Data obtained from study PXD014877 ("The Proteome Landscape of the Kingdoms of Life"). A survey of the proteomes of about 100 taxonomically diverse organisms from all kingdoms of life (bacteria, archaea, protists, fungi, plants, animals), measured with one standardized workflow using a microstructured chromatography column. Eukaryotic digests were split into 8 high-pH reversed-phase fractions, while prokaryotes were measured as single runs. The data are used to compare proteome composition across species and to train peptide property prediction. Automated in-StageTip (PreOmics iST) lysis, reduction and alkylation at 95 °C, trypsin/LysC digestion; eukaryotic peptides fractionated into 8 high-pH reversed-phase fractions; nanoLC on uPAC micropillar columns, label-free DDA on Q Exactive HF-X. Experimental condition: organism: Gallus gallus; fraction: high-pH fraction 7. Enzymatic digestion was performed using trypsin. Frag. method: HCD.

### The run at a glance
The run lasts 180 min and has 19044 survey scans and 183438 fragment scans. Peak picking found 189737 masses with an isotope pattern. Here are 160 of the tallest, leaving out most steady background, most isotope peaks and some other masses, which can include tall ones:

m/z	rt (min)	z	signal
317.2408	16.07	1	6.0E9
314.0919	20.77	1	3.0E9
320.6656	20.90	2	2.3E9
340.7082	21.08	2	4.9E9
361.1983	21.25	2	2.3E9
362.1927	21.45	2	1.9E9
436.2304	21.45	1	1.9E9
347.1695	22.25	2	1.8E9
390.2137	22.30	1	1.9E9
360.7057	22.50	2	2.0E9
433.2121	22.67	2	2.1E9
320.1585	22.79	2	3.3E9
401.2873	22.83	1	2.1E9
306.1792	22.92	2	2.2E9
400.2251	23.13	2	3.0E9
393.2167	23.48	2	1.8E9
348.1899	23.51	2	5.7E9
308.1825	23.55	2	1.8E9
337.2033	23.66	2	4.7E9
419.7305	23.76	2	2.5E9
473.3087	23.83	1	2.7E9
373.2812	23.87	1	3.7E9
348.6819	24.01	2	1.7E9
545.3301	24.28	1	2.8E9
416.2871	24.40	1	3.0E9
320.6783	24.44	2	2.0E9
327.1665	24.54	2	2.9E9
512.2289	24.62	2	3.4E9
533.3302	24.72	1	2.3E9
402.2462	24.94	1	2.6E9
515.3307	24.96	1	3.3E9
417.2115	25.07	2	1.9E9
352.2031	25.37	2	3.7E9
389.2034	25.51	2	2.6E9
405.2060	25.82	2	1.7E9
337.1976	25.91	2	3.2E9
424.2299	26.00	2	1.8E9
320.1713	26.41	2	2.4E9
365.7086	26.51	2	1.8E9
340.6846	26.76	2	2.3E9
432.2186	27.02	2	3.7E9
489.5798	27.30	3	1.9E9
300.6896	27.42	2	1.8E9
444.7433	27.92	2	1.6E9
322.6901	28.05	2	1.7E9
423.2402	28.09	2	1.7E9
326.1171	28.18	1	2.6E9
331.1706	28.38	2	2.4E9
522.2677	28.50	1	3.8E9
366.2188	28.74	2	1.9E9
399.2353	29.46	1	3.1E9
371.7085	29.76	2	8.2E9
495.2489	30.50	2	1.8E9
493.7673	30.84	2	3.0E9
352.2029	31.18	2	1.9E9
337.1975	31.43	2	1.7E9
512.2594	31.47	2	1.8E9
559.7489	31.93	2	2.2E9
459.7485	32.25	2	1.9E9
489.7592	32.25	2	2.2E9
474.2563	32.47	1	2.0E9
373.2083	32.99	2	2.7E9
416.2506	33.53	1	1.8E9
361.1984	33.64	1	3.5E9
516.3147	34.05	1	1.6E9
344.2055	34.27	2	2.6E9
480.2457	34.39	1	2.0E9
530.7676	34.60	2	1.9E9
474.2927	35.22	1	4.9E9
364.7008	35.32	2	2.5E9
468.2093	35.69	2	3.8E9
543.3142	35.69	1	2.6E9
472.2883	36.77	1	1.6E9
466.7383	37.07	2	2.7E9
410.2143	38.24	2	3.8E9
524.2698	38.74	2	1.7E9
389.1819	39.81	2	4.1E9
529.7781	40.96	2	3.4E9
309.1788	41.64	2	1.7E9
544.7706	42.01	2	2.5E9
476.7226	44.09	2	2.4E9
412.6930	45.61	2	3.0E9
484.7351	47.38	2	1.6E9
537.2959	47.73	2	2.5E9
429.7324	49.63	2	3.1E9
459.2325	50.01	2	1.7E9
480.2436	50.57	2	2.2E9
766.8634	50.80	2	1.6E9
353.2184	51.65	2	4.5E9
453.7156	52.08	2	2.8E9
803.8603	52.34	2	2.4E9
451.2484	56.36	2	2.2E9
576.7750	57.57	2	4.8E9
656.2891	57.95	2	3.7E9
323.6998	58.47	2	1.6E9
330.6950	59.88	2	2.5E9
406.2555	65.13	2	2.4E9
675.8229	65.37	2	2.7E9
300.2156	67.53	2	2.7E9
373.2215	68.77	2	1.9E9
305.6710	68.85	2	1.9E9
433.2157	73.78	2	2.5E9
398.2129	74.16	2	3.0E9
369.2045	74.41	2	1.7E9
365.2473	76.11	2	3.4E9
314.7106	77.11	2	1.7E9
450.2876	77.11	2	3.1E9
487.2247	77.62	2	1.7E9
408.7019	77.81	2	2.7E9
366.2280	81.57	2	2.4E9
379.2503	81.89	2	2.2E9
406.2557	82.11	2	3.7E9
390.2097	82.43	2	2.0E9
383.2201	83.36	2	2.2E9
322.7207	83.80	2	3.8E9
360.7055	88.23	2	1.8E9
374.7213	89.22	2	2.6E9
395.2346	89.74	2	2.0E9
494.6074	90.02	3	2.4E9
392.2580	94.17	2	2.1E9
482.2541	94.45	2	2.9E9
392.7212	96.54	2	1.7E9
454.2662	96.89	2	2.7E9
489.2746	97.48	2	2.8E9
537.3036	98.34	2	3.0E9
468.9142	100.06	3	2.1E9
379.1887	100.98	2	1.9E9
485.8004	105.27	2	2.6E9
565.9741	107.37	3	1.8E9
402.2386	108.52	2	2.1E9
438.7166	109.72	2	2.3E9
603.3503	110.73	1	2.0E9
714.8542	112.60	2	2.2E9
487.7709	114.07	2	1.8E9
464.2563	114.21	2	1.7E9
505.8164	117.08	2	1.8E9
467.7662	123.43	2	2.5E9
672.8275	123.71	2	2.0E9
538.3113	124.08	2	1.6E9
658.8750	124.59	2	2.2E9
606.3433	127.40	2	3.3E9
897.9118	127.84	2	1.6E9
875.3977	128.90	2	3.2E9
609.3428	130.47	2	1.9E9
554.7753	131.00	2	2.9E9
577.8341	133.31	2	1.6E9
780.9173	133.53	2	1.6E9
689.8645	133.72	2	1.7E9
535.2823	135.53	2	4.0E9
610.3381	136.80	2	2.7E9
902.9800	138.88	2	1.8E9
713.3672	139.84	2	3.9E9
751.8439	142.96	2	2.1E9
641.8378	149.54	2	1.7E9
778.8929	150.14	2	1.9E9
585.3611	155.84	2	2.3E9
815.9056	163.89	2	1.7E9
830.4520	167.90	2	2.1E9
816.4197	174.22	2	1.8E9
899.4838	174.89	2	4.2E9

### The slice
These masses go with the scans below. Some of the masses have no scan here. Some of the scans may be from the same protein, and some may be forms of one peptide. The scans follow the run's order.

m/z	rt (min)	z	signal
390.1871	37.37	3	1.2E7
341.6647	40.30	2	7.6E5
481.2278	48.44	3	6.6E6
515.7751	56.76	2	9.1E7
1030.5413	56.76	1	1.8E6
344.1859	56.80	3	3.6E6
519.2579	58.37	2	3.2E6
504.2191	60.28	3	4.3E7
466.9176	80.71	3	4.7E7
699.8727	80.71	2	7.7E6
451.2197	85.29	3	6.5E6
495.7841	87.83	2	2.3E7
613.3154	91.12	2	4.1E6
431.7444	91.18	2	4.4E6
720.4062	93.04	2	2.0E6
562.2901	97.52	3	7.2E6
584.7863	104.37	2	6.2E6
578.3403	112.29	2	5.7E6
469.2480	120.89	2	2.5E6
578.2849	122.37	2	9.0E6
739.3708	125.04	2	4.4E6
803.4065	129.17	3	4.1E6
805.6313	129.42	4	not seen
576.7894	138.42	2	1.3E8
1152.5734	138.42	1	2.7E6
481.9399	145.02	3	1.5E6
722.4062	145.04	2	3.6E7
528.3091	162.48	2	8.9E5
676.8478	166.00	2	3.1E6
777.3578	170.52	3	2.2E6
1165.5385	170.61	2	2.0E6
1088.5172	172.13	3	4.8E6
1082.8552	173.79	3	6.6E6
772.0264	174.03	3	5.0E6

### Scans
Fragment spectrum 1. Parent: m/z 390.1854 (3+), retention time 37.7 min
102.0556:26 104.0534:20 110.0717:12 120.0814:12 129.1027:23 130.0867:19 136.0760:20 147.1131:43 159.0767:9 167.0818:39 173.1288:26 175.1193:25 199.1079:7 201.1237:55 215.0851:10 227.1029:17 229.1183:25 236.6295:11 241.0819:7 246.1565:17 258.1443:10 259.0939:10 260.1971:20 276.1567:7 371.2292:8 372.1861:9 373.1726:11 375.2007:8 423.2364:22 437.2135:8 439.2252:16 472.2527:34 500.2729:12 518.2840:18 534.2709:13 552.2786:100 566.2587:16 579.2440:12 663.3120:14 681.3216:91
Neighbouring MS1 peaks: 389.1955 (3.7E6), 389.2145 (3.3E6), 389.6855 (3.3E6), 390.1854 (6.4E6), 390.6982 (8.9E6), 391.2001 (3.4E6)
Likeliest peptide: VEHAEMPEAR
Reliability: 0.99
What each peak is:
201.1237  a2
472.2527  y4
102.0556  imm. E
229.1183  b2
175.1193  y1
104.0534  imm. M
246.1565  y2
566.2587  b5
110.0717  imm. H
236.6295  y4++
375.2007  y3
437.2135  b4

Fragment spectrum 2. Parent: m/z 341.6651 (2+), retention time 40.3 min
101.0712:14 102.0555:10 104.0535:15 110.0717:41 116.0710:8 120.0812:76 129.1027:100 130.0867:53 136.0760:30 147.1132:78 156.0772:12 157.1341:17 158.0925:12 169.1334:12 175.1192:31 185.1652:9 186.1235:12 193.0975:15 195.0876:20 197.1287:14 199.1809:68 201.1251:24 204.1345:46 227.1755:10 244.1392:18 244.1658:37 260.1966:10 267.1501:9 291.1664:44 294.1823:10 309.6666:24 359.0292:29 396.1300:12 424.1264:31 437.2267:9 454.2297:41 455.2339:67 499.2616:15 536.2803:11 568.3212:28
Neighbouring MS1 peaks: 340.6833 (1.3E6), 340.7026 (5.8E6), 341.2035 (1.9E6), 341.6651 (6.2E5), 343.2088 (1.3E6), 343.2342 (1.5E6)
Likeliest peptide: unknown

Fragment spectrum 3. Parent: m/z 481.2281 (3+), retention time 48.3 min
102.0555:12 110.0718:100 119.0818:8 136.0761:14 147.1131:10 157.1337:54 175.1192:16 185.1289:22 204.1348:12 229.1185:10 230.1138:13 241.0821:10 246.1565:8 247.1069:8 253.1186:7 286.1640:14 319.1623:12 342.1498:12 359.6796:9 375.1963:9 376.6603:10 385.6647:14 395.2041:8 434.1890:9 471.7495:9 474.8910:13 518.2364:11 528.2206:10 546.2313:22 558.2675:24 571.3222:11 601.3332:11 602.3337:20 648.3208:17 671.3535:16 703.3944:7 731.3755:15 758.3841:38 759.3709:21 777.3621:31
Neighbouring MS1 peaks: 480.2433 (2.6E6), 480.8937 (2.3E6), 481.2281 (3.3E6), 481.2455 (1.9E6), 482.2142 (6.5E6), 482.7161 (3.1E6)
Likeliest peptide: HGSTYHSLYGYR with an M+1 precursor
Reliability: 0.99
What each peak is:
110.0718  imm. H
758.3841  y6
558.2675  y4
546.2313  b5
671.3535  y5
175.1192  y1
385.6647  b7++
136.0761  imm. Y
474.8910  parent-H2O+++
342.1498  b6++
518.2364  a5
528.2206  b5-H2O
376.6603  b7-H2O++
395.2041  y3

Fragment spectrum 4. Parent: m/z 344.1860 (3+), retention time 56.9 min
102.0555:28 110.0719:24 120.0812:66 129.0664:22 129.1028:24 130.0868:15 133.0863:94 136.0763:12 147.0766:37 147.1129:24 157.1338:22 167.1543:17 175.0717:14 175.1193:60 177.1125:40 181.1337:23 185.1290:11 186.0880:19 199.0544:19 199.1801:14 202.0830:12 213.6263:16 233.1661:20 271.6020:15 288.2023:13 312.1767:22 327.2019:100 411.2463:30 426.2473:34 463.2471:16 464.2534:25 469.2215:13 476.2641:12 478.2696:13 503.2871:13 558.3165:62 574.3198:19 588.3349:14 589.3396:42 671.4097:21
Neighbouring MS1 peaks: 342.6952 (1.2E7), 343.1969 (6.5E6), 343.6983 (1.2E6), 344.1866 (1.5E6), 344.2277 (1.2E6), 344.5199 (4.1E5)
Likeliest peptide: SSGGALFVHR
Reliability: 0.99
What each peak is:
120.0812  imm. F
558.3165  y4
175.1193  y1
147.0766  a2
411.2463  y3
110.0719  imm. H
312.1767  y2
186.0880  int. GGA
175.0717  b2
202.0830  int. SGG

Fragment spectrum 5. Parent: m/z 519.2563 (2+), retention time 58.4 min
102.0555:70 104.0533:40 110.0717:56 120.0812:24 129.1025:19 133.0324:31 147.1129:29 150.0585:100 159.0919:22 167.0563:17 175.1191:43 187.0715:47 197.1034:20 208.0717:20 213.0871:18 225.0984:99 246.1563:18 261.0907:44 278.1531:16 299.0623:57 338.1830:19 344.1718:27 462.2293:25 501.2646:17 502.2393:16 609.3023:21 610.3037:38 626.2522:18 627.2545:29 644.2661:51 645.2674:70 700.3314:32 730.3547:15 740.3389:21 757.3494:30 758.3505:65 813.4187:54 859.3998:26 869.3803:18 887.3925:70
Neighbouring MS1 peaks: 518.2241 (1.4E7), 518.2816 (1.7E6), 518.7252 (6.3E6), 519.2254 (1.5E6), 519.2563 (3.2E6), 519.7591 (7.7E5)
Likeliest peptide: SHLSSFTMK
Reliability: 0.95
What each peak is:
225.0984  b2
110.0717  imm. H
813.4187  y7
104.0533  imm. M
700.3314  y6
147.1129  y1
120.0812  imm. F
197.1034  a2
338.1830  b3
129.1025  y1-H2O
278.1531  y2

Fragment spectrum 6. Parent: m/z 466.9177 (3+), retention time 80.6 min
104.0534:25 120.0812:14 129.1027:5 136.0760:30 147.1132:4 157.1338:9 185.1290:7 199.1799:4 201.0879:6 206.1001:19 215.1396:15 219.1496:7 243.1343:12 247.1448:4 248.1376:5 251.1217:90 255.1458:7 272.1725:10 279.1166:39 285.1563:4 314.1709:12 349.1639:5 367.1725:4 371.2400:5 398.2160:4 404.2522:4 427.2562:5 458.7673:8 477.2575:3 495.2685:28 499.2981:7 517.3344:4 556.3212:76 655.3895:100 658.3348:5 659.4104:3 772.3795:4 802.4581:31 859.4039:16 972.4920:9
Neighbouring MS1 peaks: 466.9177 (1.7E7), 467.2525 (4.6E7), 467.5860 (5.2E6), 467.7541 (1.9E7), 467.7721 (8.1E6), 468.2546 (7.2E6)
Likeliest peptide: IEAIISNYPGGHK
Reliability: 0.99
What each peak is:
136.0760  imm. Y
495.2685  y5
859.4039  y8
215.1396  a2
243.1343  b2
314.1709  b3
972.4920  y9
349.1639  int. PGGH
427.2562  b4
248.1376  y5++
129.1027  y1-H2O
658.3348  y6
147.1132  y1
772.3795  y7
398.2160  y4
Probable second peptide in the scan: MFVGQVPR (2+), giving y2 272.1725, b2 279.1166, y3 371.2400, y4 499.2981, y5 556.3212, y6 655.3895, y7 802.4581

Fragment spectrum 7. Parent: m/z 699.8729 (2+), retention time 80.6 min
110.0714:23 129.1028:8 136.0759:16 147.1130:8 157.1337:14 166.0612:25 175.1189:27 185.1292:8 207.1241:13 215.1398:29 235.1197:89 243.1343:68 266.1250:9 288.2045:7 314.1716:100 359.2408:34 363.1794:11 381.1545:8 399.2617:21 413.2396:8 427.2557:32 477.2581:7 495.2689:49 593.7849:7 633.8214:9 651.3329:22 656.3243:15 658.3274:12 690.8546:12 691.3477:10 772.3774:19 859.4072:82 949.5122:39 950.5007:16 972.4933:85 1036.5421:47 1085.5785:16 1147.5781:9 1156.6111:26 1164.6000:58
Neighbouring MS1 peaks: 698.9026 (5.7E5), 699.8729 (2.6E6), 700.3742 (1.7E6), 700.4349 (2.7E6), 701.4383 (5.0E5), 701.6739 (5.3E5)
Same neutral mass as scan 6, at another charge and at about the same time. Shared peaks include scan 6's b3, b4, y1, y5, y6, y7, y8 and y9.
Likeliest peptide: IEAIISNYPGGHK
Reliability: 0.99
What each peak is:
314.1716  b3
972.4933  y9
859.4072  y8
243.1343  b2
495.2689  y5
427.2557  b4
215.1398  a2
1156.6111  y11
110.0714  imm. H
399.2617  a4
772.3774  y7
136.0759  imm. Y
1085.5785  y10
157.1337  int. AI-CO
658.3274  y6
147.1130  y1
129.1028  y1-H2O
185.1292  int. AI

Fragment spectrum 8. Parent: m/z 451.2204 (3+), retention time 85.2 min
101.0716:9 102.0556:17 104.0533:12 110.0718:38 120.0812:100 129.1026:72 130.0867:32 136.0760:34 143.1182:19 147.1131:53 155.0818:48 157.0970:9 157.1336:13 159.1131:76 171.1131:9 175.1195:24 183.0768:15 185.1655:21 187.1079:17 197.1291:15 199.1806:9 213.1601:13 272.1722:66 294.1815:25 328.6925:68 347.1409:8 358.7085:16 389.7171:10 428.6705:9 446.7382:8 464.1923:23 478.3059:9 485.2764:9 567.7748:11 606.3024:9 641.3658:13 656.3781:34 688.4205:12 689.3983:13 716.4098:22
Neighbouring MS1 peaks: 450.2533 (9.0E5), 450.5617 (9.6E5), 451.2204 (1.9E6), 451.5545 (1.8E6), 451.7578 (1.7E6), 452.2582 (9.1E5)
Likeliest peptide: QAEMNHYALFK
Reliability: 0.99
What each peak is:
120.0812  imm. F
129.1026  y1-H2O
147.1131  y1
110.0718  imm. H
136.0760  imm. Y
130.0867  y1-NH3
294.1815  y2
464.1923  b8-H2O++
102.0556  imm. E
183.0768  b2-NH3
641.3658  y5
104.0533  imm. M
567.7748  y9-H2O++
389.7171  y6++
478.3059  y4
428.6705  b7-H2O++
101.0716  a1
347.1409  b6-H2O++
446.7382  y7++

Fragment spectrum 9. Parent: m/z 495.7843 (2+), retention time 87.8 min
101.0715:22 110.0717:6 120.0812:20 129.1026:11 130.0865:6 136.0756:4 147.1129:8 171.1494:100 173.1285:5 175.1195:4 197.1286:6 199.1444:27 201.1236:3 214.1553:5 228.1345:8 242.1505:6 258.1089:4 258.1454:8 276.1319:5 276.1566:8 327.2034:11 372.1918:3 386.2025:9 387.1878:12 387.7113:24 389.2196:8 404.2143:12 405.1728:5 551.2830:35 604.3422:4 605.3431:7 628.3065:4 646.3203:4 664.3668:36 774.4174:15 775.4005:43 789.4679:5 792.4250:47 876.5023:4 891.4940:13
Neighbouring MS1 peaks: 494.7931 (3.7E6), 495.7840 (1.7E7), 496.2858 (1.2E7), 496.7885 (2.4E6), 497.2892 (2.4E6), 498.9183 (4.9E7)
Likeliest peptide: VVQLFQEK
Reliability: 0.99
What each peak is:
171.1494  a2
792.4250  y6
775.4005  y6-NH3
664.3668  y5
551.2830  y4
199.1444  b2
387.7113  y6-H2O++
101.0715  imm. Q
120.0812  imm. F
774.4174  y6-H2O
891.4940  y7
387.1878  y3-NH3
404.2143  y3
327.2034  b3
129.1026  y1-H2O
386.2025  y3-H2O
389.2196  int. QLF
228.1345  int. VQ
258.1454  y2-H2O
147.1129  y1
276.1566  y2
130.0865  y1-NH3
242.1505  int. QL
276.1319  int. FQ
214.1553  int. QL-CO
258.1089  int. QE

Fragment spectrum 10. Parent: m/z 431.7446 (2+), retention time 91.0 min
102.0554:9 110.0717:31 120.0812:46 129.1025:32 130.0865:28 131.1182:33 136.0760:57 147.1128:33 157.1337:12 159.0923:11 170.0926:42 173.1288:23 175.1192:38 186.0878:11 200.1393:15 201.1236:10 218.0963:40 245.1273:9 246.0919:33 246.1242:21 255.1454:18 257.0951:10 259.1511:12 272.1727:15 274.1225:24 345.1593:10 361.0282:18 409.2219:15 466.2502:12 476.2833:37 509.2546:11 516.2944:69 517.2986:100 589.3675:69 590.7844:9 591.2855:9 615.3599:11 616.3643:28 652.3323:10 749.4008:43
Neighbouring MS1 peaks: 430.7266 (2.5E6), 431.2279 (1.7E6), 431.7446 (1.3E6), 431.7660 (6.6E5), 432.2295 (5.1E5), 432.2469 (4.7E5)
Likeliest peptide: LC[Carbamidomethyl]LTLSR
Reliability: 0.98
What each peak is:
589.3675  y5
749.4008  y6
175.1192  y1
476.2833  y4
274.1225  b2
246.1242  a2
245.1273  y2-NH3

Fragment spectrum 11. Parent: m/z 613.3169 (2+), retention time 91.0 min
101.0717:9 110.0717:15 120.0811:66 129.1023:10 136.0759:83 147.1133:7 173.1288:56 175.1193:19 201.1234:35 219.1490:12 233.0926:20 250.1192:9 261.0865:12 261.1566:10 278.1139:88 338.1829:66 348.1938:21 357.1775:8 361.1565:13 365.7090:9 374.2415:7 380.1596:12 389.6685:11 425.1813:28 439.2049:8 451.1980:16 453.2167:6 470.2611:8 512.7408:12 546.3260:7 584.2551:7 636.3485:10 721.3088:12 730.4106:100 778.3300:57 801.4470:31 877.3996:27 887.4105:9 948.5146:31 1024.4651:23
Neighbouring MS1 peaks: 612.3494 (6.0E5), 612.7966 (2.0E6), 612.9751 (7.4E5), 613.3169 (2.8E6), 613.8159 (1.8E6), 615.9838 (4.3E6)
Likeliest peptide: YNFAPSTALNK
Reliability: 0.99
What each peak is:
730.4106  y7
278.1139  b2
136.0759  imm. Y
120.0811  imm. F
948.5146  y9
801.4470  y8
425.1813  b3
261.0865  b2-NH3
261.1566  y2
129.1023  y1-H2O
365.7090  y7++
250.1192  a2
357.1775  int. APST
470.2611  int. PSTAL
546.3260  y5
147.1133  y1
374.2415  y3

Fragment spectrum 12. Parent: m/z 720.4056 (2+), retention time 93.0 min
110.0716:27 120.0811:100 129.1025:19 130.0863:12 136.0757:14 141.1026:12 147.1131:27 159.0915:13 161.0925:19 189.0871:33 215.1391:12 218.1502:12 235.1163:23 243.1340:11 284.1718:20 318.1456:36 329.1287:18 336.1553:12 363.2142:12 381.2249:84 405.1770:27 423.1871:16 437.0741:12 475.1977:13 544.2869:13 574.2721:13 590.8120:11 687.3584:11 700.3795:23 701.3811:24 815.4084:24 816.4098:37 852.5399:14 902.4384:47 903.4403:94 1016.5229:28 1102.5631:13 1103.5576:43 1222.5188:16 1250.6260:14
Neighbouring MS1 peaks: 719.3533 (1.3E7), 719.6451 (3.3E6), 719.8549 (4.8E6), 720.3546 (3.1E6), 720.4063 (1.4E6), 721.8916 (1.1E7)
Likeliest peptide: unidentified

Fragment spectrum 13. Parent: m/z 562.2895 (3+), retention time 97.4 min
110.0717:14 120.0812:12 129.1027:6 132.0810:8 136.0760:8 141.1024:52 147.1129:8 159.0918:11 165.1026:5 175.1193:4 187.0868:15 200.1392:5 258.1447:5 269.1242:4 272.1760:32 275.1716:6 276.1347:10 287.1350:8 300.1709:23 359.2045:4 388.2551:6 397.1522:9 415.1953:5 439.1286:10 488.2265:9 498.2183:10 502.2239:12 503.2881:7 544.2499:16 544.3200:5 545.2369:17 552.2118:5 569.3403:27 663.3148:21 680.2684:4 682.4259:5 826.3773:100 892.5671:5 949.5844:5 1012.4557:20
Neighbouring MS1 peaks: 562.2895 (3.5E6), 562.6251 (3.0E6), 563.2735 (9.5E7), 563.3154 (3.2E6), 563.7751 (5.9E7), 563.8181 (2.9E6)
Likeliest peptide: HD[Dehydrated]GYGSHGPLLPLPSR
Reliability: 0.25
Competing matches: HDGYGS[Dehydrated]HGPLLPLPSR, 0.15
What each peak is, assuming the first:
569.3403  y5
110.0717  imm. H
502.2239  b10++
397.1522  b8++
136.0760  imm. Y
949.5844  y9
682.4259  y6
892.5671  y8
175.1193  y1
359.2045  y3

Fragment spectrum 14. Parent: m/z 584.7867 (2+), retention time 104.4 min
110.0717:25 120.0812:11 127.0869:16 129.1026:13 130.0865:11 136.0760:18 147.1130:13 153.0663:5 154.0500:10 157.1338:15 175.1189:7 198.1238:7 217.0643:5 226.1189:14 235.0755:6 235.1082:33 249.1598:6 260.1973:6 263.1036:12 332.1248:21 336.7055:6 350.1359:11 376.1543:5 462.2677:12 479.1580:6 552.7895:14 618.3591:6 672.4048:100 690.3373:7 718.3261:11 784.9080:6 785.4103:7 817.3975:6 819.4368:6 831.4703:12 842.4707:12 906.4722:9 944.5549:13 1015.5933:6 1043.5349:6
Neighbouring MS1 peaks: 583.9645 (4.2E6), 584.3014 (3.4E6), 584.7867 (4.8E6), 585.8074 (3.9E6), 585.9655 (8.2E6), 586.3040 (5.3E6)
Likeliest peptide: DFSM[Oxidation]PLSISR
Reliability: 0.99
What each peak is:
672.4048  y6
235.1082  a2
332.1248  b3-H2O
552.7895  parent-CH4SO++
842.4707  y8-CH4SO
462.2677  y4
263.1036  b2
120.0812  imm. F
350.1359  b3
906.4722  y8
175.1189  y1
479.1580  b4-H2O
336.7055  y6++
235.0755  int. SM[Oxidation]
819.4368  y7
217.0643  int. SM[Oxidation]-H2O

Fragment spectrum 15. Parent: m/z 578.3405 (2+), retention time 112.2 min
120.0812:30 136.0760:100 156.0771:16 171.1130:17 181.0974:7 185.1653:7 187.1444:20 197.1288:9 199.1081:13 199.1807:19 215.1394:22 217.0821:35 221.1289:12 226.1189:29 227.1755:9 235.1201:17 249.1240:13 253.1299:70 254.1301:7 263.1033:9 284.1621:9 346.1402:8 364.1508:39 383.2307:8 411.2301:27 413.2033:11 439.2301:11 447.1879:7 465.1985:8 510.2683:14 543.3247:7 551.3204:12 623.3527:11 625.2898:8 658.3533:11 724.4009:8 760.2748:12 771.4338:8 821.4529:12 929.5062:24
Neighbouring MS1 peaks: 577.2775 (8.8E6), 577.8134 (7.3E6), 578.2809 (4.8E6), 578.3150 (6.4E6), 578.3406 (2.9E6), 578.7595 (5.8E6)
Likeliest peptide: ILSALDSAPIR
Reliability: 0.85
What each peak is:
929.5062  y9
199.1807  a2
658.3533  y6
227.1755  b2
543.3247  y5

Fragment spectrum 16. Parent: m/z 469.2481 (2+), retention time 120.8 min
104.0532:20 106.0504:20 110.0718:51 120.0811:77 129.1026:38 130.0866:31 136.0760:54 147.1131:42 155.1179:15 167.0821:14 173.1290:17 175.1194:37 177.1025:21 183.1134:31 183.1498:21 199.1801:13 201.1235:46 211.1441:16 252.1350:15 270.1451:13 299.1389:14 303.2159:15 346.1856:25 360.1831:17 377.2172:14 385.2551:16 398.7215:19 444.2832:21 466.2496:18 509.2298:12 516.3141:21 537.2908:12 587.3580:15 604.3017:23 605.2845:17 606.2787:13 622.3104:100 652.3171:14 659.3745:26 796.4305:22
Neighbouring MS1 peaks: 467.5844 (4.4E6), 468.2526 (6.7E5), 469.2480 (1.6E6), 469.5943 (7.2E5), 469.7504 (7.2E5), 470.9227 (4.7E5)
Likeliest peptide: QHGWLPIS
Reliability: 0.95
What each peak is:
622.3104  b5
110.0718  imm. H
201.1235  y2-H2O
604.3017  b5-H2O
106.0504  y1
360.1831  b6++
605.2845  b5-NH3
509.2298  b4

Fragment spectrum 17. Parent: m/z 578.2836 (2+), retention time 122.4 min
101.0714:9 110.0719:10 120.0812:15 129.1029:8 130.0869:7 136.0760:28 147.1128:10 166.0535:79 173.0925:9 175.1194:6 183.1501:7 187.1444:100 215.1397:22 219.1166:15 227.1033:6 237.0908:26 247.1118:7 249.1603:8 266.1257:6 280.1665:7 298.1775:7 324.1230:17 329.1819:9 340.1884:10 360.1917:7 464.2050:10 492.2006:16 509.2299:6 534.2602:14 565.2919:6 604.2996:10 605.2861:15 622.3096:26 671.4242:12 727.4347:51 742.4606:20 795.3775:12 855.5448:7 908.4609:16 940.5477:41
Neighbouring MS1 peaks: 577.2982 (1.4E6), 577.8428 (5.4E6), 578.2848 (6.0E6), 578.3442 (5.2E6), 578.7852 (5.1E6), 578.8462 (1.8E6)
Compared with scan 16, this peptide measures about 218.07 Da heavier. Recurring here: that scan's b4 and b5. Shifted by that mass: that scan's y1 to 324.1230 (y3 here).
Likeliest peptide: QHGWLPISAM[Oxidation]
Reliability: 0.99
What each peak is:
166.0535  y1
622.3096  b5
237.0908  y2
324.1230  y3
492.2006  b4-NH3
605.2861  b5-NH3
534.2602  y5
110.0719  imm. H
604.2996  b5-H2O
101.0714  a1
173.0925  y2-CH4SO
298.1775  int. PIS
280.1665  int. PIS-H2O
509.2299  b4
266.1257  b2

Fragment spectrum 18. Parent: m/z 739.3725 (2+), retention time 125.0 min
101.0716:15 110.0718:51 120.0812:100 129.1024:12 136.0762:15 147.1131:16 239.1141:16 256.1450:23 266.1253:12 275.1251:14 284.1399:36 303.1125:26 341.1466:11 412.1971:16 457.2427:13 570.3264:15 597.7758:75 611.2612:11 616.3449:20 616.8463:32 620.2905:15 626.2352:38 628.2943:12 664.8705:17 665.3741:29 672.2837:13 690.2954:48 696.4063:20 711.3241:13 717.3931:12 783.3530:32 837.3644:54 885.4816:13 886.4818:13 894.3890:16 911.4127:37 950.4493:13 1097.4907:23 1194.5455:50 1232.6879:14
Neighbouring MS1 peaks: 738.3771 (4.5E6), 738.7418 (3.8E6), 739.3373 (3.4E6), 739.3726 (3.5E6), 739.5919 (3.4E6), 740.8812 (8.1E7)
Likeliest peptide: LGIPWQYTENEK
Reliability: 0.99
What each peak is:
597.7758  y9++
1194.5455  y9
911.4127  y7
783.3530  y6
1097.4907  y8
412.1971  int. PWQ
894.3890  y7-NH3
147.1131  y1
101.0716  imm. Q
620.2905  y5
136.0762  imm. Y
129.1024  y1-H2O

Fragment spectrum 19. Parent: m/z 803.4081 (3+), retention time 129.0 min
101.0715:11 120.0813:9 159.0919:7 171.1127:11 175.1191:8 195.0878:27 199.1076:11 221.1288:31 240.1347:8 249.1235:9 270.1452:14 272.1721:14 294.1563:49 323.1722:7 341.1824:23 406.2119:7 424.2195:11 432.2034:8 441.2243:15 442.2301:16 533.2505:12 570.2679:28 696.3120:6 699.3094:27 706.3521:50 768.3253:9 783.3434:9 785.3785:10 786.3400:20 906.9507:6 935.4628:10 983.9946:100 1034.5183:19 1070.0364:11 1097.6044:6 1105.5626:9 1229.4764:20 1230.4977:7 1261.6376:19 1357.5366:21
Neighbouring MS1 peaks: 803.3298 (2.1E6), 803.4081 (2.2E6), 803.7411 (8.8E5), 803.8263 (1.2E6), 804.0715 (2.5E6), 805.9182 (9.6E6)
Likeliest peptide: TPAATPGPTSRPPWAVDPSFAER
Reliability: 0.90
What each peak is:
983.9946  y18++
706.3521  y6
341.1824  b4
1034.5183  y19++
442.2301  b5
270.1452  b3
424.2195  b5-H2O
199.1076  b2
1070.0364  y20++
171.1127  a2
935.4628  y17++
120.0813  imm. F
1105.5626  y21++
240.1347  int. PAA
175.1191  y1
159.0919  imm. W
323.1722  b4-H2O
906.9507  y16++

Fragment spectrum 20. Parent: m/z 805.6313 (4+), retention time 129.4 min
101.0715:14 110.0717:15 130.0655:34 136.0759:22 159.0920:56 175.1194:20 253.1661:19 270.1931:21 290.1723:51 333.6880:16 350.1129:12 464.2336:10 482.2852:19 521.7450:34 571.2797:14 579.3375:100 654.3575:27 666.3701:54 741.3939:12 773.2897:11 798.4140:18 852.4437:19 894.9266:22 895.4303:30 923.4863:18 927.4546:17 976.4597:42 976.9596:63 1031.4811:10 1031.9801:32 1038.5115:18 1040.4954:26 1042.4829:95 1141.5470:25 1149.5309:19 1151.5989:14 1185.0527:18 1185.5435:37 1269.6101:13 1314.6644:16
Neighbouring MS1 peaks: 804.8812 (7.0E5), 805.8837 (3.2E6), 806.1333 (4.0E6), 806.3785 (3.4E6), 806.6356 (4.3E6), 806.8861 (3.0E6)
Likeliest peptide: ATGEADVEFVTHEDAVAAM[Oxidation]SKDKNNMQHR with an M+2 precursor
Reliability: 0.60
What each peak is:
1042.4829  y8
521.7450  y8++
1040.4954  y18-H2O++
175.1194  y1
1149.5309  y20++
927.4546  y7
110.0717  imm. H
571.2797  y4
101.0715  imm. Q
464.2336  y7++

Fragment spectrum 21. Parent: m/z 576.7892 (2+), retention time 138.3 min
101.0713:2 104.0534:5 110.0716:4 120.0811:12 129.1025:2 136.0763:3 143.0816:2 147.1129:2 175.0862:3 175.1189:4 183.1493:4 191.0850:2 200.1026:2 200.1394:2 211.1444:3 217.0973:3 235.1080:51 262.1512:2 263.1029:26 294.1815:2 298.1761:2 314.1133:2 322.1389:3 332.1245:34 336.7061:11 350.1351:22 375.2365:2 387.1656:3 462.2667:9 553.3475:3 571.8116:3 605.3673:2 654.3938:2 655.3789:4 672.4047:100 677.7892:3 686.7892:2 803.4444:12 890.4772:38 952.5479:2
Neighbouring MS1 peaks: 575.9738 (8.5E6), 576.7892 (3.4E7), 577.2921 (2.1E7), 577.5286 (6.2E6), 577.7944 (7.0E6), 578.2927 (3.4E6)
Compared with scan 14, this peptide measures about 15.99 Da lighter. Recurring here: scan 14's b2, b3, y1, y4, y6 and y6++. Moved by the same mass: scan 14's y7 to 803.4444, y8 to 890.4772.
Likeliest peptide: DFSMPLSISR
Reliability: 0.99
What each peak is:
672.4047  y6
235.1080  a2
890.4772  y8
332.1245  b3-H2O
263.1029  b2
350.1351  b3
803.4444  y7
120.0811  imm. F
336.7061  y6++
462.2667  y4
104.0534  imm. M
655.3789  y6-NH3
183.1493  int. PL-CO
175.1189  y1
211.1444  int. PL
322.1389  a3
298.1761  int. PLS
262.1512  y2
375.2365  y3
654.3938  y6-H2O

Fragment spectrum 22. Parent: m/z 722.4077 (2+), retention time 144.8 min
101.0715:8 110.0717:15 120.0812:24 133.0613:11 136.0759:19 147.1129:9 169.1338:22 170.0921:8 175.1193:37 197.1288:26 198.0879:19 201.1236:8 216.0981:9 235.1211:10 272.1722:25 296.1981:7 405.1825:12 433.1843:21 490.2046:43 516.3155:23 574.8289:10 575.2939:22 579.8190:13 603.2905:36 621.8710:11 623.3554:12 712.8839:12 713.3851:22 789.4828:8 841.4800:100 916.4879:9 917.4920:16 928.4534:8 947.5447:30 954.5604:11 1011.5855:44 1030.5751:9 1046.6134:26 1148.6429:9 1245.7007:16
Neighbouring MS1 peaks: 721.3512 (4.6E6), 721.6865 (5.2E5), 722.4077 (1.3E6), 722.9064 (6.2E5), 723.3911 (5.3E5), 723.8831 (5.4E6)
Likeliest peptide: NSPVVSALTVELSK
Reliability: 0.90
What each peak is:
947.5447  y9
1046.6134  y10
621.8710  y12++
147.1129  y1

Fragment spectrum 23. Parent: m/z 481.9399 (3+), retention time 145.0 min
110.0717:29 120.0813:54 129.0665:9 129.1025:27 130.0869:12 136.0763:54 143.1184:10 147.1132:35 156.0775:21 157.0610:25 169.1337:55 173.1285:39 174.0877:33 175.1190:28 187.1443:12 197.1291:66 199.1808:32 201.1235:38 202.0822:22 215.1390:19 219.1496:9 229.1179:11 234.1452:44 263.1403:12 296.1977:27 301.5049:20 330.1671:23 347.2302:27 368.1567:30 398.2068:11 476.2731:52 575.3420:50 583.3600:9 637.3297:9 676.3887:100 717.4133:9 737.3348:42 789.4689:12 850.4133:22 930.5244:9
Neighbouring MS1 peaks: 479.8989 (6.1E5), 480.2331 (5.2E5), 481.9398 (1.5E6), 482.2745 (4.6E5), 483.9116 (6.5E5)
Likeliest peptide: NSPVVSALTVELSK
Reliability: 0.99
What each peak is:
676.3887  y6
476.2731  y4
575.3420  y5
234.1452  y2
147.1132  y1
174.0877  a2
296.1977  int. PVV
129.1025  y1-H2O
347.2302  y3
330.1671  int. TVE
202.0822  b2
130.0869  y1-NH3
789.4689  y7
398.2068  b4
637.3297  b7-H2O
930.5244  y9-NH3

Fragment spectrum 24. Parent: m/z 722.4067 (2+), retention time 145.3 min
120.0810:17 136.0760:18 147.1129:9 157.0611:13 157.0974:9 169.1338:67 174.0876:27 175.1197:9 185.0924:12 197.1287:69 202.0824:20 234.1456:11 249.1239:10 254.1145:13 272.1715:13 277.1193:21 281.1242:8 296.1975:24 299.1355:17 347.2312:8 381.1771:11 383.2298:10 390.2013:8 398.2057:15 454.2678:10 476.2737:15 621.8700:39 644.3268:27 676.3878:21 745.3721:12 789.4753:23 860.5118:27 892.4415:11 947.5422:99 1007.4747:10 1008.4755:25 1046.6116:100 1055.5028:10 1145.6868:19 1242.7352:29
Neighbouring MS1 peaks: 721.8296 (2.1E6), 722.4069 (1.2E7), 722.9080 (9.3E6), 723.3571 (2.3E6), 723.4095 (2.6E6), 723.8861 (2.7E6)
Same neutral mass as scan 23, in a different charge state and at about the same time. Recurring here: scan 23's b2, b4, y1, y2, y3, y4, y6 and y7.
Likeliest peptide: NSPVVSALTVELSK
Reliability: 0.99
What each peak is:
1046.6116  y10
947.5422  y9
197.1287  int. PV
169.1338  int. PV-CO
621.8700  y12++
1242.7352  y12
860.5118  y8
174.0876  a2
296.1975  int. PVV
789.4753  y7
676.3878  y6
202.0824  b2
1145.6868  y11
299.1355  b3
476.2737  y4
398.2057  b4
185.0924  int. SP
381.1771  b4-NH3
234.1456  y2
383.2298  int. SPVV
454.2678  int. PVVSA
157.0974  int. SP-CO
147.1129  y1
281.1242  b3-H2O
347.2312  y3

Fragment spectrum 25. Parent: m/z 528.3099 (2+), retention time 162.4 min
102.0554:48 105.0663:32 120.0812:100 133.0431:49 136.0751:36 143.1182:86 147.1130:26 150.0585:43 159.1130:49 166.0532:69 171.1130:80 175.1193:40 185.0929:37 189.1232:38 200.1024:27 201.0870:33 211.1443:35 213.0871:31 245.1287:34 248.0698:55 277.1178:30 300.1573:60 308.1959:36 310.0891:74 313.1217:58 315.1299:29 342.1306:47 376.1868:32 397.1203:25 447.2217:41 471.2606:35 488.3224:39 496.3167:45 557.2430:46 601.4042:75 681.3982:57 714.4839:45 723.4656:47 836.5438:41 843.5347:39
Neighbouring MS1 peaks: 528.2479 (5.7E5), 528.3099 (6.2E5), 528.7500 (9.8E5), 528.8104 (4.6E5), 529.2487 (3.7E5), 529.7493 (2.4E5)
Likeliest peptide: DPELLSLIR
Reliability: 0.90
What each peak is:
601.4042  y5
102.0554  imm. E
342.1306  b3
714.4839  y6
175.1193  y1
488.3224  y4
843.5347  y7
185.0929  a2
213.0871  b2

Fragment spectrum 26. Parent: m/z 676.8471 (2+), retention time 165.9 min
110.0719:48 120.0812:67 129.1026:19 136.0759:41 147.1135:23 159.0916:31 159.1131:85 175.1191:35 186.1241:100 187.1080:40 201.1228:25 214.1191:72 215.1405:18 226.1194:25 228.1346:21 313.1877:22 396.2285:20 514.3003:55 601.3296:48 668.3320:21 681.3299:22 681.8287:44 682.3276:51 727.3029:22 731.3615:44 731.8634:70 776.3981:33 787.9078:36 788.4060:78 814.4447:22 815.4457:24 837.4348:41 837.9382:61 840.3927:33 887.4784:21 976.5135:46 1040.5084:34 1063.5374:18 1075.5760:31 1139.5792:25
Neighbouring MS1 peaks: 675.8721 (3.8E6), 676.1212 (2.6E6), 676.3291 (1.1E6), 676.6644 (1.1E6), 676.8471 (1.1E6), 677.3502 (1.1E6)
Likeliest peptide: NVVTVLEEFM[Oxidation]R
Reliability: 0.99
What each peak is:
186.1241  a2
214.1191  b2
120.0812  imm. F
976.5135  y8-CH4SO
175.1191  y1
1040.5084  y8
840.3927  y6
776.3981  y6-CH4SO
1075.5760  y9-CH4SO
1139.5792  y9
313.1877  b3
727.3029  y5
668.3320  parent-NH3++
396.2285  b4-H2O

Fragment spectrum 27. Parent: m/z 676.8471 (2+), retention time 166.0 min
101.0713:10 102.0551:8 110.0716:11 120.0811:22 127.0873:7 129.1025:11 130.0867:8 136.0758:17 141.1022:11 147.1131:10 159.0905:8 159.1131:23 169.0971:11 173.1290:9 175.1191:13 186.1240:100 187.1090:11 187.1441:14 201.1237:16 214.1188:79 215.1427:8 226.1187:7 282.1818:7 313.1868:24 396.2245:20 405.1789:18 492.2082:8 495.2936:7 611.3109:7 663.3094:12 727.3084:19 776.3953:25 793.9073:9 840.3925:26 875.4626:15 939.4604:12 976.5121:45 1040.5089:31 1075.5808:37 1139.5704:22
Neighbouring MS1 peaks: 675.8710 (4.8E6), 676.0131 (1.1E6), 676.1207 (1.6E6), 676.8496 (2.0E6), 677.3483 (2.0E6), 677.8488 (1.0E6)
Same precursor as scan 26 and at about the same time. Recurring here: scan 26's b2, b3, y1, y5, y6, y8 and y9.
Likeliest peptide: NVVTVLEEFM[Oxidation]R
Reliability: 0.99
What each peak is:
186.1240  a2
214.1188  b2
976.5121  y8-CH4SO
1075.5808  y9-CH4SO
1040.5089  y8
840.3925  y6
776.3953  y6-CH4SO
313.1868  b3
120.0811  imm. F
1139.5704  y9
396.2245  b4-H2O
727.3084  y5
201.1237  int. VT
875.4626  y7-CH4SO
175.1191  y1
939.4604  y7
663.3094  y5-CH4SO
173.1290  int. VT-CO
102.0551  imm. E
611.3109  y10-NH3++
495.2936  b5-H2O

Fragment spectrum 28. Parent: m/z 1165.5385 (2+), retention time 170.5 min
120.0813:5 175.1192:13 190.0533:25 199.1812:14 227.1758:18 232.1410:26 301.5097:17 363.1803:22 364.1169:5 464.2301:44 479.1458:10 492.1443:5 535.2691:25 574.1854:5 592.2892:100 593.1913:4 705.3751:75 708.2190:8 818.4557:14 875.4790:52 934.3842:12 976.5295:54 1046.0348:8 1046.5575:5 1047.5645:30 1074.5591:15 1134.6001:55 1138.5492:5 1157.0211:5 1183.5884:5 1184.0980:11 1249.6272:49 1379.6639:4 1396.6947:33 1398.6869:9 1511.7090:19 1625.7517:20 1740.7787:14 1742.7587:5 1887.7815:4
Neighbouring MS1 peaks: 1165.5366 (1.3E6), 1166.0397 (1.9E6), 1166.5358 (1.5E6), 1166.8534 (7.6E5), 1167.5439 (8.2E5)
Likeliest peptide: LLSEM[Oxidation]DNDFDSATGLLGATMGR
Reliability: 0.99
What each peak is:
592.2892  y6
705.3751  y7
1134.6001  y12
976.5295  y10
875.4790  y9
1249.6272  y13
464.2301  y4
1396.6947  y14
1047.5645  y11
232.1410  y2
535.2691  y5
363.1803  y3
1625.7517  y16
1511.7090  y15
227.1758  b2
199.1812  a2
818.4557  y8
1740.7787  y17
175.1192  y1
934.3842  b8
479.1458  int. SEM[Oxidation]D
364.1169  int. SEM[Oxidation]
492.1443  int. M[Oxidation]DND
120.0813  imm. F
1157.0211  parent-NH3++
1379.6639  y14-NH3

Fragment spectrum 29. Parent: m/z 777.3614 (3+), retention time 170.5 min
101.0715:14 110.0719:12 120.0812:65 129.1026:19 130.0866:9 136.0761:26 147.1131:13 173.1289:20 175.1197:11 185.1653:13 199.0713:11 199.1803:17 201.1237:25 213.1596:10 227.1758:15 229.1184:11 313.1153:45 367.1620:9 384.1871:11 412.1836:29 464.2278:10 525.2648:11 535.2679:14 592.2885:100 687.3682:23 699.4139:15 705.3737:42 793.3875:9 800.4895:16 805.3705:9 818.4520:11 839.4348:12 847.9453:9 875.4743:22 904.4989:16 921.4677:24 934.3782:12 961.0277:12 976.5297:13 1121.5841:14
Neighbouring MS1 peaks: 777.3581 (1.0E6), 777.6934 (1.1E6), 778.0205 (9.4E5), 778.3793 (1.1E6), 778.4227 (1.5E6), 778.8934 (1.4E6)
The same neutral mass as scan 28, in a different charge state and at about the same time. Recurring here: that scan's y1, y4, y5, y6, y7, y8, y9 and y10.
Likeliest peptide: LLSEM[Oxidation]DNDFDSATGLLGATMGR
Reliability: 0.90
What each peak is:
592.2885  y6
120.0812  imm. F
705.3737  y7
201.1237  int. LS
687.3682  y7-H2O
875.4743  y9
173.1289  int. LS-CO
199.1803  a2
227.1758  b2
535.2679  y5
976.5297  y10
934.3782  b8
175.1197  y1
818.4520  y8
464.2278  y4

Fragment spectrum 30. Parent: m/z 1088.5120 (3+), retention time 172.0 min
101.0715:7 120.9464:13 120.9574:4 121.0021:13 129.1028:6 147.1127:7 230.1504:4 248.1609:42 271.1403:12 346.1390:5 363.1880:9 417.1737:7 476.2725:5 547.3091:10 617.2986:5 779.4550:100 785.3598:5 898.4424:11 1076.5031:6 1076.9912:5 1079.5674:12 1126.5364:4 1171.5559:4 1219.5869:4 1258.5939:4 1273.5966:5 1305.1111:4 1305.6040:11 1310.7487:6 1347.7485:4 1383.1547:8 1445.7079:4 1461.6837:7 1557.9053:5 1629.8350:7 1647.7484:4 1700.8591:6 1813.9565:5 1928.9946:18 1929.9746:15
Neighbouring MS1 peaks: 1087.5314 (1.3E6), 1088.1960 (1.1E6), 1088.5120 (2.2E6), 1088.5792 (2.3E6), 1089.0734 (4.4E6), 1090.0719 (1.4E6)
Likeliest peptide: AAQAGVGVGDWVLYIDGESTGTM[Oxidation]THIEAQNR with an M+1 precursor
Reliability: 0.80
Competing matches: AAQ[Deamidated]AGVGVGDWVLYIDGESTGTM[Oxidation]THIEAQNR, 0.10
What each peak is, assuming the first:
271.1403  b3
1305.6040  y23++ iso1
1383.1547  y25++
101.0715  imm. Q
1461.6837  y13
1076.5031  y19++
1273.5966  y11
617.2986  y5
1258.5939  b25-NH3++
1305.1111  y23++
1647.7484  y15

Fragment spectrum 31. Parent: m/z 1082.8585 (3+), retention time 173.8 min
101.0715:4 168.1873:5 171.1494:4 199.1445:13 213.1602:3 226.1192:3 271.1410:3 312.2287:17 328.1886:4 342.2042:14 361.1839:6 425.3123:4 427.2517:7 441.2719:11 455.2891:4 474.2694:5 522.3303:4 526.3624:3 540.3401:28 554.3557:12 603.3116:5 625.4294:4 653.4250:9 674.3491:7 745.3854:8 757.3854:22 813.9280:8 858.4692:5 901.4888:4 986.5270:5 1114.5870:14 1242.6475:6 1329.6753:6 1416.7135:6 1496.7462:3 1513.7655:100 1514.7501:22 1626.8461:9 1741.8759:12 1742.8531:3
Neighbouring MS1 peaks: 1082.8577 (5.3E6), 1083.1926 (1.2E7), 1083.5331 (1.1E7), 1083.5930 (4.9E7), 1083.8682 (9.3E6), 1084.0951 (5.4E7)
Likeliest peptide: AAQAGVGVGDWVLYIDGESTGTMTHIEAQNR
Reliability: 0.60
What each peak is:
101.0715  imm. Q
271.1410  b3
Probable second peptide in the scan: VVLLDLPSSQGAQLAAELGER (2+), giving b2 199.1445, b3 312.2287, y3 361.1839, b4 425.3123, y4 474.2694, b5 540.3401, y5 603.3116, b6 653.4250, y6 674.3491, y7 745.3854, y8 858.4692, y9 986.5270, y11 1114.5870, y12 1242.6475, y13 1329.6753, y14 1416.7135, y15 1513.7655, y16 1626.8461, y17 1741.8759

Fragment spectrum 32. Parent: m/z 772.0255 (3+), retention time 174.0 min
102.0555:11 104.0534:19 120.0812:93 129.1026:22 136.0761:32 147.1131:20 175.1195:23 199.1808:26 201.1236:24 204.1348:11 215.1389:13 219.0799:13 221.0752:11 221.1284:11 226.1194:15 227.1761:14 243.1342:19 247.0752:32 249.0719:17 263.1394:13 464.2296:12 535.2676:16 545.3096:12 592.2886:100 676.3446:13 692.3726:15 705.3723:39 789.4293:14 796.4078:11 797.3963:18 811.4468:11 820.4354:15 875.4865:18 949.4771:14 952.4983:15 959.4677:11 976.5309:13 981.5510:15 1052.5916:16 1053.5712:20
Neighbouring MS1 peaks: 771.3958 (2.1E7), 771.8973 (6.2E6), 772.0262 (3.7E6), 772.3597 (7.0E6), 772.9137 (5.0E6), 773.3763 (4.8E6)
Compared with scan 29, the neutral mass is about 16.01 Da lighter. Recurring here: that scan's b2, y1, y4, y5, y6, y7, y9 and y10.
Likeliest peptide: LLSEMDNDFDSATGLLGATMGR
Reliability: 0.90
What each peak is:
592.2886  y6
120.0812  imm. F
705.3723  y7
247.0752  int. MD
199.1808  a2
201.1236  int. LS
175.1195  y1
104.0534  imm. M
875.4865  y9
535.2676  y5
227.1761  b2
219.0799  int. MD-CO
976.5309  y10
464.2296  y4
102.0555  imm. E
Probable second peptide in the scan: FTLDC[Carbamidomethyl]THPVEDGIMDAANFEQFLQER (4+), giving y4 545.3096, y5 692.3726, y6 820.4354, y7 949.4771

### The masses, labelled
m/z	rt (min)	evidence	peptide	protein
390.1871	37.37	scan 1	VEHAEMPEAR	C17orf75
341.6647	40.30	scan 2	unlabelled	-
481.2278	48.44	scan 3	HGSTYHSLYGYR with an M+1 precursor	C17orf75
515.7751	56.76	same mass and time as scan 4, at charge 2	SSGGALFVHR	NDUFV2
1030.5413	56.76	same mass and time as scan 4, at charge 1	SSGGALFVHR	NDUFV2
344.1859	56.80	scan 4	SSGGALFVHR	NDUFV2
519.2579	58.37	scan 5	SHLSSFTMK	RAPGEF1
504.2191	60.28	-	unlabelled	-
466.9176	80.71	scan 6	IEAIISNYPGGHK	NDUFV2
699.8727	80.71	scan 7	IEAIISNYPGGHK	NDUFV2
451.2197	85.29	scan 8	QAEMNHYALFK	C17orf75 (or a close relative)
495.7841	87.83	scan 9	VVQLFQEK	C17orf75
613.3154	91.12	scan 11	YNFAPSTALNK	PDLIM7
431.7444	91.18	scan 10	LC[Carbamidomethyl]LTLSR	PDLIM7
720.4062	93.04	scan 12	unlabelled	-
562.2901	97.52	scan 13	HD[Dehydrated]GYGSHGPLLPLPSR (only a guess)	HNRNPLL, if the peptide is right
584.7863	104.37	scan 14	DFSM[Oxidation]PLSISR	PDLIM7
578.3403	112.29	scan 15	ILSALDSAPIR	RAPGEF1
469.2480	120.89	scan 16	QHGWLPIS	NDUFV2
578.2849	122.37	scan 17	QHGWLPISAM[Oxidation]	NDUFV2
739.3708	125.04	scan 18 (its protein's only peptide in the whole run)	LGIPWQYTENEK	GNA12 (rests on one peptide)
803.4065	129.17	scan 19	TPAATPGPTSRPPWAVDPSFAER	PDLIM7
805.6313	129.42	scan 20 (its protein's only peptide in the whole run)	ATGEADVEFVTHEDAVAAM[Oxidation]SKDKNNMQHR with an M+2 precursor (uncertain)	HNRNPH3, if the peptide is right (rests on one peptide)
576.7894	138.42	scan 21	DFSMPLSISR	PDLIM7
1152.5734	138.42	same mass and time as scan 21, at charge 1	DFSMPLSISR	PDLIM7
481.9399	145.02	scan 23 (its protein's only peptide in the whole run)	NSPVVSALTVELSK	COMMD9 (rests on one peptide)
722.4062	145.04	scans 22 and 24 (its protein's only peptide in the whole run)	NSPVVSALTVELSK	COMMD9 (rests on one peptide)
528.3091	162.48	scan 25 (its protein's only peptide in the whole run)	DPELLSLIR	BICDL1 (rests on one peptide)
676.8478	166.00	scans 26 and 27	NVVTVLEEFM[Oxidation]R	C17orf75
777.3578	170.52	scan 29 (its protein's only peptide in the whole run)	LLSEM[Oxidation]DNDFDSATGLLGATMGR	BET1 (rests on one peptide)
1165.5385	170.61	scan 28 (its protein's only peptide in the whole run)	LLSEM[Oxidation]DNDFDSATGLLGATMGR	BET1 (rests on one peptide)
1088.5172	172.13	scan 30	AAQAGVGVGDWVLYIDGESTGTM[Oxidation]THIEAQNR with an M+1 precursor (uncertain)	PDLIM7
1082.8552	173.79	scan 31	AAQAGVGVGDWVLYIDGESTGTMTHIEAQNR (uncertain)	PDLIM7, if the peptide is right
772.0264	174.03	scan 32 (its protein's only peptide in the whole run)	LLSEMDNDFDSATGLLGATMGR	BET1 (rests on one peptide)

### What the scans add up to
- Scans 1, 3, 8, 9, 26 and 27: 5 peptides of Chromosome 17 open reading frame 75 (C17orf75, A0A8V1AMY3). These scans cover residues 43-54, 215-222, 345-355 and 375-395 of its 400 residues. 1 of the peptides could also come from a close relative.
- Scans 4, 6, 7, 16 and 17: 4 peptides of NADH dehydrogenase [ubiquinone] flavoprotein 2, mitochondrial (NDUFV2, A0A1D5PI06). These scans cover residues 29-38, 59-71 and 85-94 of its 245 residues.
- Scans 5 and 15: 2 peptides of Rap guanine nucleotide exchange factor 1 (RAPGEF1, Q13905, Homo sapiens). These scans cover residues 8-16 and 932-942 of its 1077 residues.
- Scans 10, 11, 14, 19, 21 and 30: 5 peptides of PDZ and LIM domain protein 7 (PDLIM7, Q679P3). These scans cover residues 23-32, 39-69, 77-83, 104-114 and 174-196 of its 416 residues. Scan 31 may belong here too.